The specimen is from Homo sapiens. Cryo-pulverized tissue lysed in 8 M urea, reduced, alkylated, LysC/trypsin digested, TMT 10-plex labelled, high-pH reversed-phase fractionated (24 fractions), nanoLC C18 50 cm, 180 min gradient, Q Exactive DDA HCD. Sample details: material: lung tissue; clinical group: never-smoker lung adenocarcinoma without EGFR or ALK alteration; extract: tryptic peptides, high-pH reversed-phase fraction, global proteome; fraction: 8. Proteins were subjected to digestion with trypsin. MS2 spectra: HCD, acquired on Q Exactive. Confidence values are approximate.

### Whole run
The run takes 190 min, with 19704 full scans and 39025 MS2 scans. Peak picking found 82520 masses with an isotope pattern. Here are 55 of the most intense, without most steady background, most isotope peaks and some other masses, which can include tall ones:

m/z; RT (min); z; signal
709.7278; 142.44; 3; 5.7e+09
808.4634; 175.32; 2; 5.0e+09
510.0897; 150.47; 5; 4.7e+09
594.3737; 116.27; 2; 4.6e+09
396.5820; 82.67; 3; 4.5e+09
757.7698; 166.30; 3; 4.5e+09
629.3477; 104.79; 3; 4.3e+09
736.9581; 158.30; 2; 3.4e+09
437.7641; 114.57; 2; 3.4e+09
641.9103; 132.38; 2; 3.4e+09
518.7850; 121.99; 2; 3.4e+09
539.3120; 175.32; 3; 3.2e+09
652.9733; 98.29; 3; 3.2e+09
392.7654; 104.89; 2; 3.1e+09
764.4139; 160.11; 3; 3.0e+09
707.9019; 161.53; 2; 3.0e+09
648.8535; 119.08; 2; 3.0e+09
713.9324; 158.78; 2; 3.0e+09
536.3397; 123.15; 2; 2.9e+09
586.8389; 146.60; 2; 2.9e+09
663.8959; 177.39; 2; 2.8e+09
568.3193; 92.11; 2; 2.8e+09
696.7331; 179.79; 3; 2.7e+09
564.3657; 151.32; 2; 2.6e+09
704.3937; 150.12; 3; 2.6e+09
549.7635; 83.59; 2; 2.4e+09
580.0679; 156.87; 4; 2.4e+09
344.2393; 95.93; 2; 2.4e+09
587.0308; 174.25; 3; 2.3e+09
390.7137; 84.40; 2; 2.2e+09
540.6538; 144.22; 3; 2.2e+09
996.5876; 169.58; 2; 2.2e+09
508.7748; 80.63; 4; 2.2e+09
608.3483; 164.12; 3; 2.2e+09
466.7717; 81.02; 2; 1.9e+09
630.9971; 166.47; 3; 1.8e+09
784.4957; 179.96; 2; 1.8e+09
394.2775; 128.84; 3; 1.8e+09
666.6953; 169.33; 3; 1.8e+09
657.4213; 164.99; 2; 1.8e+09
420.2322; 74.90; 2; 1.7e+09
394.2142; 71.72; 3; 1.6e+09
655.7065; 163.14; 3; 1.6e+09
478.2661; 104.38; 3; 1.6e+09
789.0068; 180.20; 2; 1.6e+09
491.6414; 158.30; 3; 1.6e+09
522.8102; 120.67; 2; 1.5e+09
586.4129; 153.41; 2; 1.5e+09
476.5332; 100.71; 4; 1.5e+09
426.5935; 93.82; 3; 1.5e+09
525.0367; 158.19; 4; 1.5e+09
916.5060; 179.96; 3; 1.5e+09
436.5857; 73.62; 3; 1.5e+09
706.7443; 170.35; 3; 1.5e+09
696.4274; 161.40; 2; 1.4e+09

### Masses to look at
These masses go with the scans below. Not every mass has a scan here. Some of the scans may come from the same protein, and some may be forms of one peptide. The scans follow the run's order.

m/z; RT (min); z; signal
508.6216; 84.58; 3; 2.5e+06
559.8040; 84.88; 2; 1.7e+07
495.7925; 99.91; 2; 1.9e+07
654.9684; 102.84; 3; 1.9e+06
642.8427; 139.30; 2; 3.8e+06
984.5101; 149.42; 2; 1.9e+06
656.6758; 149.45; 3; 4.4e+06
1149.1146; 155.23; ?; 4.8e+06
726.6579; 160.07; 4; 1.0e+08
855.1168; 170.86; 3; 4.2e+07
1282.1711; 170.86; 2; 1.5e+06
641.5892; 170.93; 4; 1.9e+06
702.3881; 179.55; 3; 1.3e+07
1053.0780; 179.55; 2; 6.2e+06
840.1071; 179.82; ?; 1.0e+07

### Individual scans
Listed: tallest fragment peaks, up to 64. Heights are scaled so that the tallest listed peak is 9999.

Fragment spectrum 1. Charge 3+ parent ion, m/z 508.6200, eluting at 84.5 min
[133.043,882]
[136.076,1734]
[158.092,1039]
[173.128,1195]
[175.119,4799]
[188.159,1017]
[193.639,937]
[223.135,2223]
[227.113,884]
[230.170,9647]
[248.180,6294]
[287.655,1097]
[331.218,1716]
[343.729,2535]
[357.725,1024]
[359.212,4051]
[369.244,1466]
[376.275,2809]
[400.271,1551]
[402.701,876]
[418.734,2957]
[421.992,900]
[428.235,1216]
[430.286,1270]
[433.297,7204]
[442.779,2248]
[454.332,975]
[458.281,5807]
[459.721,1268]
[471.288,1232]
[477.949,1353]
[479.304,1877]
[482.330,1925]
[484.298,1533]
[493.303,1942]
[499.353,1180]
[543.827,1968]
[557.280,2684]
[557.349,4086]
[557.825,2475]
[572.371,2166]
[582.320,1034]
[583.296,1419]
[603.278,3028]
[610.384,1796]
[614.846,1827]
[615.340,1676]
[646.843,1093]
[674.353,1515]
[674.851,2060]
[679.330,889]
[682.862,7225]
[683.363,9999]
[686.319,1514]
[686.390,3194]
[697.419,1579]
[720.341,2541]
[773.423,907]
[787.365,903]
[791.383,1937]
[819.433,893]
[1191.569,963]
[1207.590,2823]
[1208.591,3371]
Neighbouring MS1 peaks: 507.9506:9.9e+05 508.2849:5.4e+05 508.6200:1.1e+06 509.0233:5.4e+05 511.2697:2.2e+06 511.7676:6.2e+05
Identified fragments:
m/z 376.275: y1+ +K(tmt)
m/z 433.297: y2+ +G
m/z 418.734: y5++ +SC(cam)R
m/z 582.320: y8++ +VVE
m/z 359.212: b1+ +(tmt)-E
m/z 458.281: b2+ +V
m/z 557.349: b3+ +V
m/z 686.390: b4+ +E
m/z 773.423: b5+ +S
m/z 572.371: y3-NH3+
m/z 819.433: y5-NH3+
m/z 331.218: a1+
m/z 430.286: a2+
m/z 133.043: immonium C(cam)
m/z 230.170: whole tag
Plausible peptides: {"(tmt)-EVVESC(cam)RGK(tmt) as its M+2 isotope": 0.99}
Source protein: UDP-glucose 6-dehydrogenase (UGDH, O60701)

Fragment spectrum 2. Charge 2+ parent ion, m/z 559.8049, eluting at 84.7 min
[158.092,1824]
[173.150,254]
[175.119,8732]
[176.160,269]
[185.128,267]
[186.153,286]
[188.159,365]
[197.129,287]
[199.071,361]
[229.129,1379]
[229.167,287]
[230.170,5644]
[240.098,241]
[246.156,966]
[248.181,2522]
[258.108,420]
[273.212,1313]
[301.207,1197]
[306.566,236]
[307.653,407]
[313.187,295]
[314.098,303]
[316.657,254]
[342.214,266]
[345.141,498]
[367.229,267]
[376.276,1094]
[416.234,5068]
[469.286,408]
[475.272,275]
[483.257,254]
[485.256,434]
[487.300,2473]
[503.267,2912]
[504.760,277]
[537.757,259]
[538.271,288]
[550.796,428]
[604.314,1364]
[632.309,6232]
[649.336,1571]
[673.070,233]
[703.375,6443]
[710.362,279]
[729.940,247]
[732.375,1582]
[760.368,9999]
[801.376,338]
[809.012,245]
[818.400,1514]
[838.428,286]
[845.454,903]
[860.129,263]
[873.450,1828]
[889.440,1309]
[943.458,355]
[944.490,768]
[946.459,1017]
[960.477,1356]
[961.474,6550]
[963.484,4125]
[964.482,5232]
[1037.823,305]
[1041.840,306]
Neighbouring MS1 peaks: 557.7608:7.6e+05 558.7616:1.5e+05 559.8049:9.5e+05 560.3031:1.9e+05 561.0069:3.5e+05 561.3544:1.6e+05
Identified fragments:
m/z 175.119: y1+ +R
m/z 246.156: y2+ +A
m/z 487.300: y4+ +QL
m/z 703.375: y6+ +SE
m/z 818.400: y7+ +D
m/z 301.207: b1+ +(tmt)-A
m/z 416.234: b2+ +D
m/z 503.267: b3+ +S
m/z 632.309: b4+ +E
m/z 760.368: b5+ +Q
m/z 873.450: b6+ +L
m/z 944.490: b7+ +A
m/z 158.092: y1-NH3+
m/z 229.129: y2-NH3+
m/z 342.214: y3-NH3+
m/z 469.286: y4-H2O+
m/z 801.376: y7-NH3+
m/z 485.256: b3-H2O+
m/z 273.212: a1+
m/z 475.272: a3+
m/z 604.314: a4+
m/z 732.375: a5+
m/z 845.454: a6+
m/z 550.796: precursor-H2O++
m/z 185.128: internal LA
m/z 240.098: internal EQ-H2O
m/z 258.108: internal EQ
m/z 313.187: internal QLA
m/z 345.141: internal SEQ
m/z 230.170: whole tag
Plausible peptides: {"(tmt)-ADSEQLAR": 0.99}
Source protein: Rho-associated protein kinase 2 (ROCK2, O75116)

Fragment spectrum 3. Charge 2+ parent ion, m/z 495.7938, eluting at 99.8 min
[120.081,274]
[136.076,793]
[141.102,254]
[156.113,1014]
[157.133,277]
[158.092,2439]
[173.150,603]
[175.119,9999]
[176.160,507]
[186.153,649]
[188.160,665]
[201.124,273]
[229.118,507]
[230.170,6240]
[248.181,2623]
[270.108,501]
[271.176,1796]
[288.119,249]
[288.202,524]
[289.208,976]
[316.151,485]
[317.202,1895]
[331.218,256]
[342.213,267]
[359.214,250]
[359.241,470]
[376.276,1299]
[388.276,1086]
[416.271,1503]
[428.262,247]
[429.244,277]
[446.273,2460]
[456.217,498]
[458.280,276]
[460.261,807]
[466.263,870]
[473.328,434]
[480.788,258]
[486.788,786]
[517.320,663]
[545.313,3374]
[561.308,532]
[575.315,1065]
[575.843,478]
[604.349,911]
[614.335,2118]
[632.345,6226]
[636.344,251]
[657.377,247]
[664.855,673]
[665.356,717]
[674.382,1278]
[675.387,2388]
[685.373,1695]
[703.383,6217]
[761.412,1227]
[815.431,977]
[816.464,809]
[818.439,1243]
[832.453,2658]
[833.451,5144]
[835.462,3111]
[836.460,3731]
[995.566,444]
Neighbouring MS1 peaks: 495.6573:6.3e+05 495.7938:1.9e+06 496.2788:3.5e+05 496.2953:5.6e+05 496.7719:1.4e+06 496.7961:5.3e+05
Identified fragments:
m/z 175.119: y1+ +R
m/z 288.202: y2+ +L
m/z 359.241: y3+ +A
m/z 446.273: y4+ +S
m/z 575.315: y5+ +E
m/z 674.382: y6+ +V
m/z 317.202: b1+ +(tmt)-S
m/z 416.271: b2+ +V
m/z 545.313: b3+ +E
m/z 632.345: b4+ +S
m/z 703.383: b5+ +A
m/z 816.464: b6+ +L
m/z 158.092: y1-NH3+
m/z 271.176: y2-NH3+
m/z 342.213: y3-NH3+
m/z 428.262: y4-H2O+
m/z 429.244: y4-NH3+
m/z 614.335: b4-H2O+
m/z 685.373: b5-H2O+
m/z 289.208: a1+
m/z 388.276: a2+
m/z 517.320: a3+
m/z 604.349: a4+
m/z 675.387: a5+
m/z 486.788: precursor-H2O++
m/z 201.124: internal VE-CO
m/z 229.118: internal VE
m/z 270.108: internal ESA-H2O
m/z 288.119: internal ESA
m/z 316.151: internal VES
m/z 230.170: whole tag
Plausible peptides: {"(tmt)-SVESALR": 0.99}
Source protein: Rho-associated protein kinase 2 (ROCK2, O75116)

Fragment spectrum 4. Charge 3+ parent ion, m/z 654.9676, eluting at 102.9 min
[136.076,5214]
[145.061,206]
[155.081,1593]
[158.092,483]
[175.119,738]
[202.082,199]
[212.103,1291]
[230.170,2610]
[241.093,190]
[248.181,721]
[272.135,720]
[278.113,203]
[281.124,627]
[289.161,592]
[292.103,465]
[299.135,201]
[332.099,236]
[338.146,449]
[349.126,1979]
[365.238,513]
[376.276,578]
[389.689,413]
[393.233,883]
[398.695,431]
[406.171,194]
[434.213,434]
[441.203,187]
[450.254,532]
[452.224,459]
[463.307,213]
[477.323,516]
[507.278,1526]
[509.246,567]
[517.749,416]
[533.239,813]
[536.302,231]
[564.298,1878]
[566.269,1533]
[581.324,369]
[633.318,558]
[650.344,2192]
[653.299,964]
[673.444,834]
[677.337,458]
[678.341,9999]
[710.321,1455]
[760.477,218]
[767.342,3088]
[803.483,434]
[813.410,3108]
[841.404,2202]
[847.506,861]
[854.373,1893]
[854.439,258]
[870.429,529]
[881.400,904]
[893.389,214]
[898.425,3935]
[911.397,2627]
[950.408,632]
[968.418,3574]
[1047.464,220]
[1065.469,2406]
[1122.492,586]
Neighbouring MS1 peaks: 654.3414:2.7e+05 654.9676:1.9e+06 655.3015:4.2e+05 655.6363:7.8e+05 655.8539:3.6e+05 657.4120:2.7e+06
Identified fragments:
m/z 175.119: y1+ +R
m/z 289.161: y3+ +GG
m/z 452.224: y4+ +Y
m/z 509.246: y5+ +G
m/z 566.269: y6+ +G
m/z 653.299: y7+ +S
m/z 710.321: y8+ +G
m/z 767.342: y9+ +G
m/z 854.373: y10+ +S
m/z 911.397: y11+ +G
m/z 968.418: y12+ +G
m/z 1065.469: y13+ +P
m/z 533.239: y13++
m/z 1122.492: y14+ +G
m/z 393.233: b1+ +(tmt)-Y
m/z 450.254: b2+ +G
m/z 507.278: b3+ +G
m/z 564.298: b4+ +G
m/z 678.341: b5+ +N
m/z 841.404: b6+ +Y
m/z 898.425: b7+ +G
m/z 158.092: y1-NH3+
m/z 272.135: y3-NH3+
m/z 434.213: y4-H2O+
m/z 893.389: y11-H2O+
m/z 950.408: y12-H2O+
m/z 1047.464: y13-H2O+
m/z 881.400: b7-NH3+
m/z 365.238: a1+
m/z 536.302: a4+
m/z 650.344: a5+
m/z 813.410: a6+
m/z 870.429: a7+
m/z 145.061: internal GS
m/z 155.081: internal GP
m/z 202.082: internal GGS
m/z 212.103: internal GPG
m/z 278.113: internal NY
m/z 299.135: internal PGGS
m/z 136.076: immonium Y
m/z 230.170: whole tag
Plausible peptides: {"(tmt)-YGGGNYGPGGSGGSGGYGGR": 0.99}
Source protein: Heterogeneous nuclear ribonucleoproteins A2/B1 (HNRNPA2B1, P22626)

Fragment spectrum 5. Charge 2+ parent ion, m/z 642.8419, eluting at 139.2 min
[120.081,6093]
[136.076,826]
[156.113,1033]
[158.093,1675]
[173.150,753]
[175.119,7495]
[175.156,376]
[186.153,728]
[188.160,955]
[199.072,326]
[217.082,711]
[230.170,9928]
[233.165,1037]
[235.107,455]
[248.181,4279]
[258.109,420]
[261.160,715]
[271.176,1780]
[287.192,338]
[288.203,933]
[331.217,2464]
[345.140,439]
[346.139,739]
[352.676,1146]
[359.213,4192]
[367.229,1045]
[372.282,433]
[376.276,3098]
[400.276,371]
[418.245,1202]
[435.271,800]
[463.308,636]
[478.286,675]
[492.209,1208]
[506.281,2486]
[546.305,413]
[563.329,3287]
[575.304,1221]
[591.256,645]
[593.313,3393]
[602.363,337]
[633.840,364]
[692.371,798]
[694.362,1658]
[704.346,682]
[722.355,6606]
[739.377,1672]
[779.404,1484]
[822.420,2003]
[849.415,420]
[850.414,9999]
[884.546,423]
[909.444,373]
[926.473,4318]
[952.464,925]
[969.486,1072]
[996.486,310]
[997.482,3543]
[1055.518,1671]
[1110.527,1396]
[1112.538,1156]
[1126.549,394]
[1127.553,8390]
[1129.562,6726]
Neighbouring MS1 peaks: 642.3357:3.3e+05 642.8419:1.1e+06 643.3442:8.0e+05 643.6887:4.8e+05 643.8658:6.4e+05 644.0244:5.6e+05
Identified fragments:
m/z 175.119: y1+ +R
m/z 288.203: y2+ +I
m/z 435.271: y3+ +F
m/z 563.329: y4+ +Q
m/z 692.371: y5+ +E
m/z 779.404: y6+ +S
m/z 926.473: y7+ +F
m/z 359.213: b1+ +(tmt)-E
m/z 506.281: b2+ +F
m/z 593.313: b3+ +S
m/z 722.355: b4+ +E
m/z 850.414: b5+ +Q
m/z 997.482: b6+ +F
m/z 158.093: y1-NH3+
m/z 271.176: y2-NH3+
m/z 418.245: y3-NH3+
m/z 546.305: y4-NH3+
m/z 909.444: y7-NH3+
m/z 575.304: b3-H2O+
m/z 704.346: b4-H2O+
m/z 331.217: a1+
m/z 478.286: a2+
m/z 694.362: a4+
m/z 822.420: a5+
m/z 969.486: a6+
m/z 633.840: precursor-H2O++
m/z 199.072: internal SE-H2O
m/z 217.082: internal SE
m/z 233.165: internal FI-CO
m/z 235.107: internal FS
m/z 258.109: internal EQ
m/z 261.160: internal FI
m/z 345.140: internal SEQ
m/z 492.209: internal FSEQ
m/z 120.081: immonium F
m/z 230.170: whole tag
Plausible peptides: {"(tmt)-EFSEQFIR": 0.99}
Source protein: Collagen alpha-1(XXI) chain (COL21A1, Q96P44)

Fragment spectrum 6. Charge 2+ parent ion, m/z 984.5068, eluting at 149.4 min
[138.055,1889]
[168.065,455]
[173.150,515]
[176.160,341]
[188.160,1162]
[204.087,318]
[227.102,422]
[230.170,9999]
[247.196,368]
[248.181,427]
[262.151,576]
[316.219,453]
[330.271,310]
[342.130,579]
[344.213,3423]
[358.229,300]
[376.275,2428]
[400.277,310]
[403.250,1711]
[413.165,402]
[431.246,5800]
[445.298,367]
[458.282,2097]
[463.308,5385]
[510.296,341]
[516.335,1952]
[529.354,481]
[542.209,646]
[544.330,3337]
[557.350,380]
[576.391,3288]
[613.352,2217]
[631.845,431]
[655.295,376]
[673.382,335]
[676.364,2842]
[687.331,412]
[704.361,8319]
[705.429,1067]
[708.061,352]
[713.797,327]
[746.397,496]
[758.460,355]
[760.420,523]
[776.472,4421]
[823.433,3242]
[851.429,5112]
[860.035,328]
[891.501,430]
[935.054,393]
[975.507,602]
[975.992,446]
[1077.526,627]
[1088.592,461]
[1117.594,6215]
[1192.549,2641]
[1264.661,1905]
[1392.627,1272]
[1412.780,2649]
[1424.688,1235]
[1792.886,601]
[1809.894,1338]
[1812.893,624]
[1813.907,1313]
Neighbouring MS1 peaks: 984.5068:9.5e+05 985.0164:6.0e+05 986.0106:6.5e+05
Identified fragments:
m/z 376.275: y1+ +K(tmt)
m/z 463.308: y2+ +S
m/z 576.391: y3+ +I
m/z 705.429: y4+ +E
m/z 776.472: y5+ +A
m/z 891.501: y6+ +D
m/z 1117.594: y8+ +PE
m/z 1264.661: y9+ +F
m/z 1424.688: y10+ +C(cam)
m/z 344.213: b1+ +(tmt)-N
m/z 431.246: b2+ +S
m/z 544.330: b3+ +L
m/z 704.361: b4+ +C(cam)
m/z 851.429: b5+ +F
m/z 1077.526: b7+ +PE
m/z 1192.549: b8+ +D
m/z 1392.627: b10+ +AE
m/z 445.298: y2-H2O+
m/z 758.460: y5-H2O+
m/z 687.331: b4-NH3+
m/z 316.219: a1+
m/z 403.250: a2+
m/z 516.335: a3+
m/z 676.364: a4+
m/z 823.433: a5+
m/z 975.507: precursor-H2O++
m/z 975.992: precursor-NH3++
m/z 227.102: internal PE
m/z 342.130: internal PED
m/z 413.165: internal PEDA
m/z 542.209: internal PEDAE
m/z 655.295: internal PEDAEI
m/z 230.170: whole tag
Plausible peptides: {"(tmt)-NSLC(cam)FPEDAEISK(tmt)": 0.99}
Source protein: Rho-associated protein kinase 2 (ROCK2, O75116)

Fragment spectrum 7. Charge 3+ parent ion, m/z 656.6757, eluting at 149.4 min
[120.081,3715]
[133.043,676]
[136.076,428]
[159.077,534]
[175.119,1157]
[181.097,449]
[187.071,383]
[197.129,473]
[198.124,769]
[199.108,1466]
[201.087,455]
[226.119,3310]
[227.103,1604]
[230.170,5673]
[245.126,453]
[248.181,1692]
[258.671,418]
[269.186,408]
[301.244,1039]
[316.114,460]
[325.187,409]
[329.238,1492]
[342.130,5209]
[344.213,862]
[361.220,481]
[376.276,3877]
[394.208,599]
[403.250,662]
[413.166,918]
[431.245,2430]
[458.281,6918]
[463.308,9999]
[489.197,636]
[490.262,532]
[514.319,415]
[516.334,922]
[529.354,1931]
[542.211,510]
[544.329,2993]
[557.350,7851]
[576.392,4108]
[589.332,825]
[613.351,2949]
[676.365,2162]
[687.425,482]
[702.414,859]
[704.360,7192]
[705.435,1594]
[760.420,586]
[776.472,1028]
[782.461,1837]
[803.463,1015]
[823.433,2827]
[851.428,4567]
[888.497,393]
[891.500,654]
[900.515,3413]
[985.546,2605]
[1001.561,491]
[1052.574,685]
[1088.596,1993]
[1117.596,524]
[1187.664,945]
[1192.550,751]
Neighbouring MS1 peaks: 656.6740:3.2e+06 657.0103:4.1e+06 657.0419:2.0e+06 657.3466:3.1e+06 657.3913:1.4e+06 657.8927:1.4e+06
Same neutral mass as scan 6, at another charge and at about the same time. Recurring here: scan 6's b8+, y1+, y2+, y3+, y4+, y5+, y6+ and y8+.
Identified fragments:
m/z 376.276: y1+ +K(tmt)
m/z 463.308: y2+ +S
m/z 576.392: y3+ +I
m/z 705.435: y4+ +E
m/z 776.472: y5+ +A
m/z 891.500: y6+ +D
m/z 1117.596: y8+ +PE
m/z 344.213: b1+ +(tmt)-N
m/z 431.245: b2+ +S
m/z 544.329: b3+ +L
m/z 704.360: b4+ +C(cam)
m/z 851.428: b5+ +F
m/z 1192.550: b8+ +PED
m/z 687.425: y4-H2O+
m/z 403.250: a2+
m/z 516.334: a3+
m/z 676.365: a4+
m/z 823.433: a5+
m/z 316.114: internal EDA
m/z 342.130: internal PED
m/z 413.166: internal PEDA
m/z 489.197: internal FPED
m/z 542.211: internal PEDAE
m/z 120.081: immonium F
m/z 133.043: immonium C(cam)
m/z 230.170: whole tag
Plausible peptides: {"(tmt)-NSLC(cam)FPEDAEISK(tmt)": 0.99}
Source protein: Rho-associated protein kinase 2 (ROCK2, O75116)

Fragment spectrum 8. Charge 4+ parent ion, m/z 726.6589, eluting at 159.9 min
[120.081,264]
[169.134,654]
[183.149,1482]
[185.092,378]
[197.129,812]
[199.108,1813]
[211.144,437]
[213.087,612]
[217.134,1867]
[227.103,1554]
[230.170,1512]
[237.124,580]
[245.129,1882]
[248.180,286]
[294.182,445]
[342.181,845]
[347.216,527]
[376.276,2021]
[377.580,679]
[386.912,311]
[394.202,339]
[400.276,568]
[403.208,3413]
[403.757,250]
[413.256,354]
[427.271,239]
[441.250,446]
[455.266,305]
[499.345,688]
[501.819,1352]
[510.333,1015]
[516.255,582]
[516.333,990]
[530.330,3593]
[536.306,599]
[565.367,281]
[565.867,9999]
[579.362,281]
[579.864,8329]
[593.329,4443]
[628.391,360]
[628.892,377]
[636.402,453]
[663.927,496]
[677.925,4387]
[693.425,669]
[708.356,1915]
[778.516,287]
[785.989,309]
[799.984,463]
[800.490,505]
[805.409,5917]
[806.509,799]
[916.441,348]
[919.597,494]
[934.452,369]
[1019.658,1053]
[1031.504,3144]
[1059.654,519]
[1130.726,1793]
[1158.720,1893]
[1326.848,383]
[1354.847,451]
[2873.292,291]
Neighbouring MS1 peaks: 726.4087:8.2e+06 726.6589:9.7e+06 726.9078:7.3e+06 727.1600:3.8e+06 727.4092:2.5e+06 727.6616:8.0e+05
Identified fragments:
m/z 376.276: y1+ +K(tmt)
m/z 536.306: y2+ +C(cam)
m/z 593.329: y3+ +G
m/z 708.356: y4+ +D
m/z 805.409: y5+ +P
m/z 403.208: y5++
m/z 934.452: y6+ +E
m/z 1031.504: y7+ +P
m/z 516.255: y7++
m/z 400.276: b2+ +(tmt)-AV
m/z 499.345: b3+ +V
m/z 636.402: b4+ +H
m/z 693.425: b5+ +G
m/z 347.216: b5++
m/z 806.509: b6+ +I
m/z 403.757: b6++
m/z 919.597: b7+ +L
m/z 394.202: y5-H2O++
m/z 916.441: y6-H2O+
m/z 1059.654: b9-CH4SO+
m/z 1158.720: b10-CH4SO+
m/z 1354.847: b12-CH4SO+
m/z 778.516: a6+
m/z 294.182: internal PVP
m/z 342.181: internal PFP
m/z 441.250: internal PVPF
m/z 455.266: internal PFPI
m/z 120.081: immonium F
m/z 230.170: whole tag
Plausible peptides: {"(tmt)-AVVHGILM(ox)GVPVPFPIPEPDGC(cam)K(tmt)": 0.90}
Source protein: NPC intracellular cholesterol transporter 2 (NPC2, P61916)

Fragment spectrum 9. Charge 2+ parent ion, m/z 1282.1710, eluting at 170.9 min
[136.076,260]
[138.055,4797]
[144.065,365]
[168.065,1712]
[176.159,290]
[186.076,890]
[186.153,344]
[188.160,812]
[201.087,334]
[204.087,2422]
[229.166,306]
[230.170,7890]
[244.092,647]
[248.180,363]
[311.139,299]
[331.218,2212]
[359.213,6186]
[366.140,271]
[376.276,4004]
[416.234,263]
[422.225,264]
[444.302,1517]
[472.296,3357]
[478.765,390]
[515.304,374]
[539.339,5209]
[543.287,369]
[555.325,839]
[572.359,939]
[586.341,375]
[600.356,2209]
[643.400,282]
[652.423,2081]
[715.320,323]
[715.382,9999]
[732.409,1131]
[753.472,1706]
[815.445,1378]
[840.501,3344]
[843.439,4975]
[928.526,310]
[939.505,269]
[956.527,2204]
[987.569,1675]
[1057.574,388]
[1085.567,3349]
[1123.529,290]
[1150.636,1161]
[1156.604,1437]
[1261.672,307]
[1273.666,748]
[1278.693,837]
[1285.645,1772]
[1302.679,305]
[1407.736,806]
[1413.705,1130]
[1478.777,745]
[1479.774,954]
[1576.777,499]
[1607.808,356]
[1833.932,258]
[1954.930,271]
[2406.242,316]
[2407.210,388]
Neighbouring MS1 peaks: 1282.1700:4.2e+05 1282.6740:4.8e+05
Identified fragments:
m/z 376.276: y1+ +K(tmt)
m/z 539.339: y2+ +Y
m/z 652.423: y3+ +L
m/z 753.472: y4+ +T
m/z 840.501: y5+ +S
m/z 987.569: y6+ +F
m/z 1150.636: y7+ +Y
m/z 1278.693: y8+ +Q
m/z 1407.736: y9+ +E
m/z 1478.777: y10+ +A
m/z 1607.808: y11+ +E
m/z 359.213: b1+ +(tmt)-E
m/z 472.296: b2+ +L
m/z 600.356: b3+ +Q
m/z 715.382: b4+ +D
m/z 843.439: b5+ +Q
m/z 956.527: b6+ +L
m/z 1085.567: b7+ +E
m/z 1156.604: b8+ +A
m/z 1285.645: b9+ +E
m/z 1413.705: b10+ +Q
m/z 1576.777: b11+ +Y
m/z 1261.672: y8-NH3+
m/z 939.505: b6-NH3+
m/z 331.218: a1+
m/z 444.302: a2+
m/z 572.359: a3+
m/z 815.445: a5+
m/z 928.526: a6+
m/z 1057.574: a7+
m/z 1273.666: precursor-NH3++
m/z 201.087: internal EA
m/z 244.092: internal QD
m/z 311.139: internal YF
m/z 136.076: immonium Y
m/z 230.170: whole tag
m/z 1479.774: y10+ iso1
Plausible peptides: {"(tmt)-ELQDQLEAEQYFSTLYK(tmt)": 0.99}
Source protein: Rho-associated protein kinase 2 (ROCK2, O75116) (or a close relative)

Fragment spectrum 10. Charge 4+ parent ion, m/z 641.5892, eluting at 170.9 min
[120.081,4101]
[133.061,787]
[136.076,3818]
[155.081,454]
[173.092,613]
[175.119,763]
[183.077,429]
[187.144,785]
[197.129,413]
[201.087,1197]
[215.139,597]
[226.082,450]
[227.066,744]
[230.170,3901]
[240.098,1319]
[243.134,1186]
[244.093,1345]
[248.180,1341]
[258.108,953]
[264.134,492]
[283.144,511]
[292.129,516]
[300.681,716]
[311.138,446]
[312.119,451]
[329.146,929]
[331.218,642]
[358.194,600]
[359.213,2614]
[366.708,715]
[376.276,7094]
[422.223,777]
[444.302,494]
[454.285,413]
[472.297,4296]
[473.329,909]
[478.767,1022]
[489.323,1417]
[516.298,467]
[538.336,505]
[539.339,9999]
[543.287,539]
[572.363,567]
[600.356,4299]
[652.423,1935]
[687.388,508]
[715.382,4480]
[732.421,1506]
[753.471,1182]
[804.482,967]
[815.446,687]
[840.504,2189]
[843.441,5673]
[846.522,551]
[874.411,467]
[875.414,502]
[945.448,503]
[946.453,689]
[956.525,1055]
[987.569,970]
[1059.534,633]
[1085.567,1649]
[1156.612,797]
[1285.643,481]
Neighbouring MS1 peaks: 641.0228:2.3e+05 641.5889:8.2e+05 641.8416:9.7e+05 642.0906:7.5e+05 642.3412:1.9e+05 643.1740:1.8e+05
Same neutral mass as scan 9, at another charge and at about the same time. The peaks in common include scan 9's b8+, b9+, y1+, y2+, y3+, y4+, y5+ and y6+.
Identified fragments:
m/z 376.276: y1+ +K(tmt)
m/z 539.339: y2+ +Y
m/z 652.423: y3+ +L
m/z 753.471: y4+ +T
m/z 840.504: y5+ +S
m/z 987.569: y6+ +F
m/z 359.213: b1+ +(tmt)-E
m/z 472.297: b2+ +L
m/z 600.356: b3+ +Q
m/z 715.382: b4+ +D
m/z 843.441: b5+ +Q
m/z 956.525: b6+ +L
m/z 1085.567: b7+ +E
m/z 1156.612: b8+ +A
m/z 1285.643: b9+ +E
m/z 454.285: b2-H2O+
m/z 331.218: a1+
m/z 444.302: a2+
m/z 572.363: a3+
m/z 687.388: a4+
m/z 815.446: a5+
m/z 173.092: internal EA-CO
m/z 183.077: internal EA-H2O
m/z 187.144: internal TL-CO
m/z 197.129: internal TL-H2O
m/z 201.087: internal EA
m/z 215.139: internal TL
m/z 240.098: internal EQ-H2O
m/z 243.134: internal LE
m/z 244.093: internal QD
m/z 258.108: internal EQ
m/z 264.134: internal QY-CO
m/z 283.144: internal YF-CO
m/z 292.129: internal QY
m/z 311.138: internal YF
m/z 329.146: internal AEQ
m/z 120.081: immonium F
m/z 136.076: immonium Y
m/z 230.170: whole tag
Plausible peptides: {"(tmt)-ELQDQLEAEQYFSTLYK(tmt)": 0.99}
Source protein: Rho-associated protein kinase 2 (ROCK2, O75116) (or a close relative)

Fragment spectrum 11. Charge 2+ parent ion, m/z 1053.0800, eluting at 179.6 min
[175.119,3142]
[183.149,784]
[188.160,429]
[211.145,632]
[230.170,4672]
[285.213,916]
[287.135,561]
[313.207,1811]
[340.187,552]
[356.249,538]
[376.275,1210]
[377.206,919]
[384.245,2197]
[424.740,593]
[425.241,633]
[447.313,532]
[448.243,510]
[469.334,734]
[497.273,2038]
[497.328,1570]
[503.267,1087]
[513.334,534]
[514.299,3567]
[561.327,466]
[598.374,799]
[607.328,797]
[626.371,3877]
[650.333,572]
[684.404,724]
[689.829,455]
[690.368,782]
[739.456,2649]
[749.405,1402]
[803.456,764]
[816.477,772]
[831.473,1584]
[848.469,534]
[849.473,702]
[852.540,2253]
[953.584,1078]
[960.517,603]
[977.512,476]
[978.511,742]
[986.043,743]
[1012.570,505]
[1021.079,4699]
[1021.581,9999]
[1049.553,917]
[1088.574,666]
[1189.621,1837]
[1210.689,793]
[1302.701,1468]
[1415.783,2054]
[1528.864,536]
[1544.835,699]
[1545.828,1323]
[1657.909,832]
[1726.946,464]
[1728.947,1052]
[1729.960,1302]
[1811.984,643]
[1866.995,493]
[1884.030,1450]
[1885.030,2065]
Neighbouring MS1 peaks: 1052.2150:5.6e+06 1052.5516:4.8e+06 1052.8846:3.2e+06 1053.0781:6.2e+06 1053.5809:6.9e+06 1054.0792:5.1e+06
Identified fragments:
m/z 175.119: y1+ +R
m/z 514.299: y4+ +PIE
m/z 684.404: y6+ +GI
m/z 831.473: y7+ +F
m/z 960.517: y8+ +E
m/z 1088.574: y9+ +Q
m/z 1189.621: y10+ +T
m/z 1302.701: y11+ +L
m/z 1415.783: y12+ +L
m/z 1544.835: y13+ +E
m/z 1657.909: y14+ +L
m/z 1728.947: y15+ +A
m/z 377.206: b1+ +(tmt)-M(ox)
m/z 448.243: b2+ +A
m/z 561.327: b3+ +L
m/z 690.368: b4+ +E
m/z 803.456: b5+ +L
m/z 287.135: y2-NH3+
m/z 497.273: y4-NH3+
m/z 384.245: b2-CH4SO+
m/z 497.328: b3-CH4SO+
m/z 626.371: b4-CH4SO+
m/z 739.456: b5-CH4SO+
m/z 852.540: b6-CH4SO+
m/z 953.584: b7-CH4SO+
m/z 1210.689: b9-CH4SO+
m/z 1021.079: precursor-CH4SO++
m/z 340.187: internal PIE
m/z 230.170: whole tag
m/z 1021.581: precursor-CH4SO++ iso1
m/z 1729.960: y15+ iso1
Plausible peptides: {"(tmt)-M(ox)ALELLTQEFGIPIER": 0.99}
Source protein: Alanine--tRNA ligase, cytoplasmic (AARS1, P49588)

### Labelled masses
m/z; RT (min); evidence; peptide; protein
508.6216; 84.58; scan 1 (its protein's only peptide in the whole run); (tmt)-EVVESC(cam)RGK(tmt) as its M+2 isotope; UGDH (rests on one peptide)
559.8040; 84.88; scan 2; (tmt)-ADSEQLAR; ROCK2
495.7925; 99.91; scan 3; (tmt)-SVESALR; ROCK2
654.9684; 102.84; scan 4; (tmt)-YGGGNYGPGGSGGSGGYGGR; HNRNPA2B1
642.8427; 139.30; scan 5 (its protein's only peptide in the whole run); (tmt)-EFSEQFIR; COL21A1 (rests on one peptide)
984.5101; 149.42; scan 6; (tmt)-NSLC(cam)FPEDAEISK(tmt); ROCK2
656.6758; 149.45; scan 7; (tmt)-NSLC(cam)FPEDAEISK(tmt); ROCK2
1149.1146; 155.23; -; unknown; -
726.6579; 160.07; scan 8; (tmt)-AVVHGILM(ox)GVPVPFPIPEPDGC(cam)K(tmt); NPC2
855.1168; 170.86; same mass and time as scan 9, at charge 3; (tmt)-ELQDQLEAEQYFSTLYK(tmt); ROCK2 (or a close relative)
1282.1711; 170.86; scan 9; (tmt)-ELQDQLEAEQYFSTLYK(tmt); ROCK2 (or a close relative)
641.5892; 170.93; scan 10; (tmt)-ELQDQLEAEQYFSTLYK(tmt); ROCK2 (or a close relative)
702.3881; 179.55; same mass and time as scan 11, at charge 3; (tmt)-M(ox)ALELLTQEFGIPIER; AARS1
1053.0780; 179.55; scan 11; (tmt)-M(ox)ALELLTQEFGIPIER; AARS1
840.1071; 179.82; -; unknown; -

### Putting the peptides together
- Scans 2, 3, 6, 7, 9 and 10: 4 peptides of Rho-associated protein kinase 2 (ROCK2, O75116). These scans cover residues 311-323, 493-499, 861-877 and 922-929 of its 1388 residues. 1 of the peptides could also come from a close relative.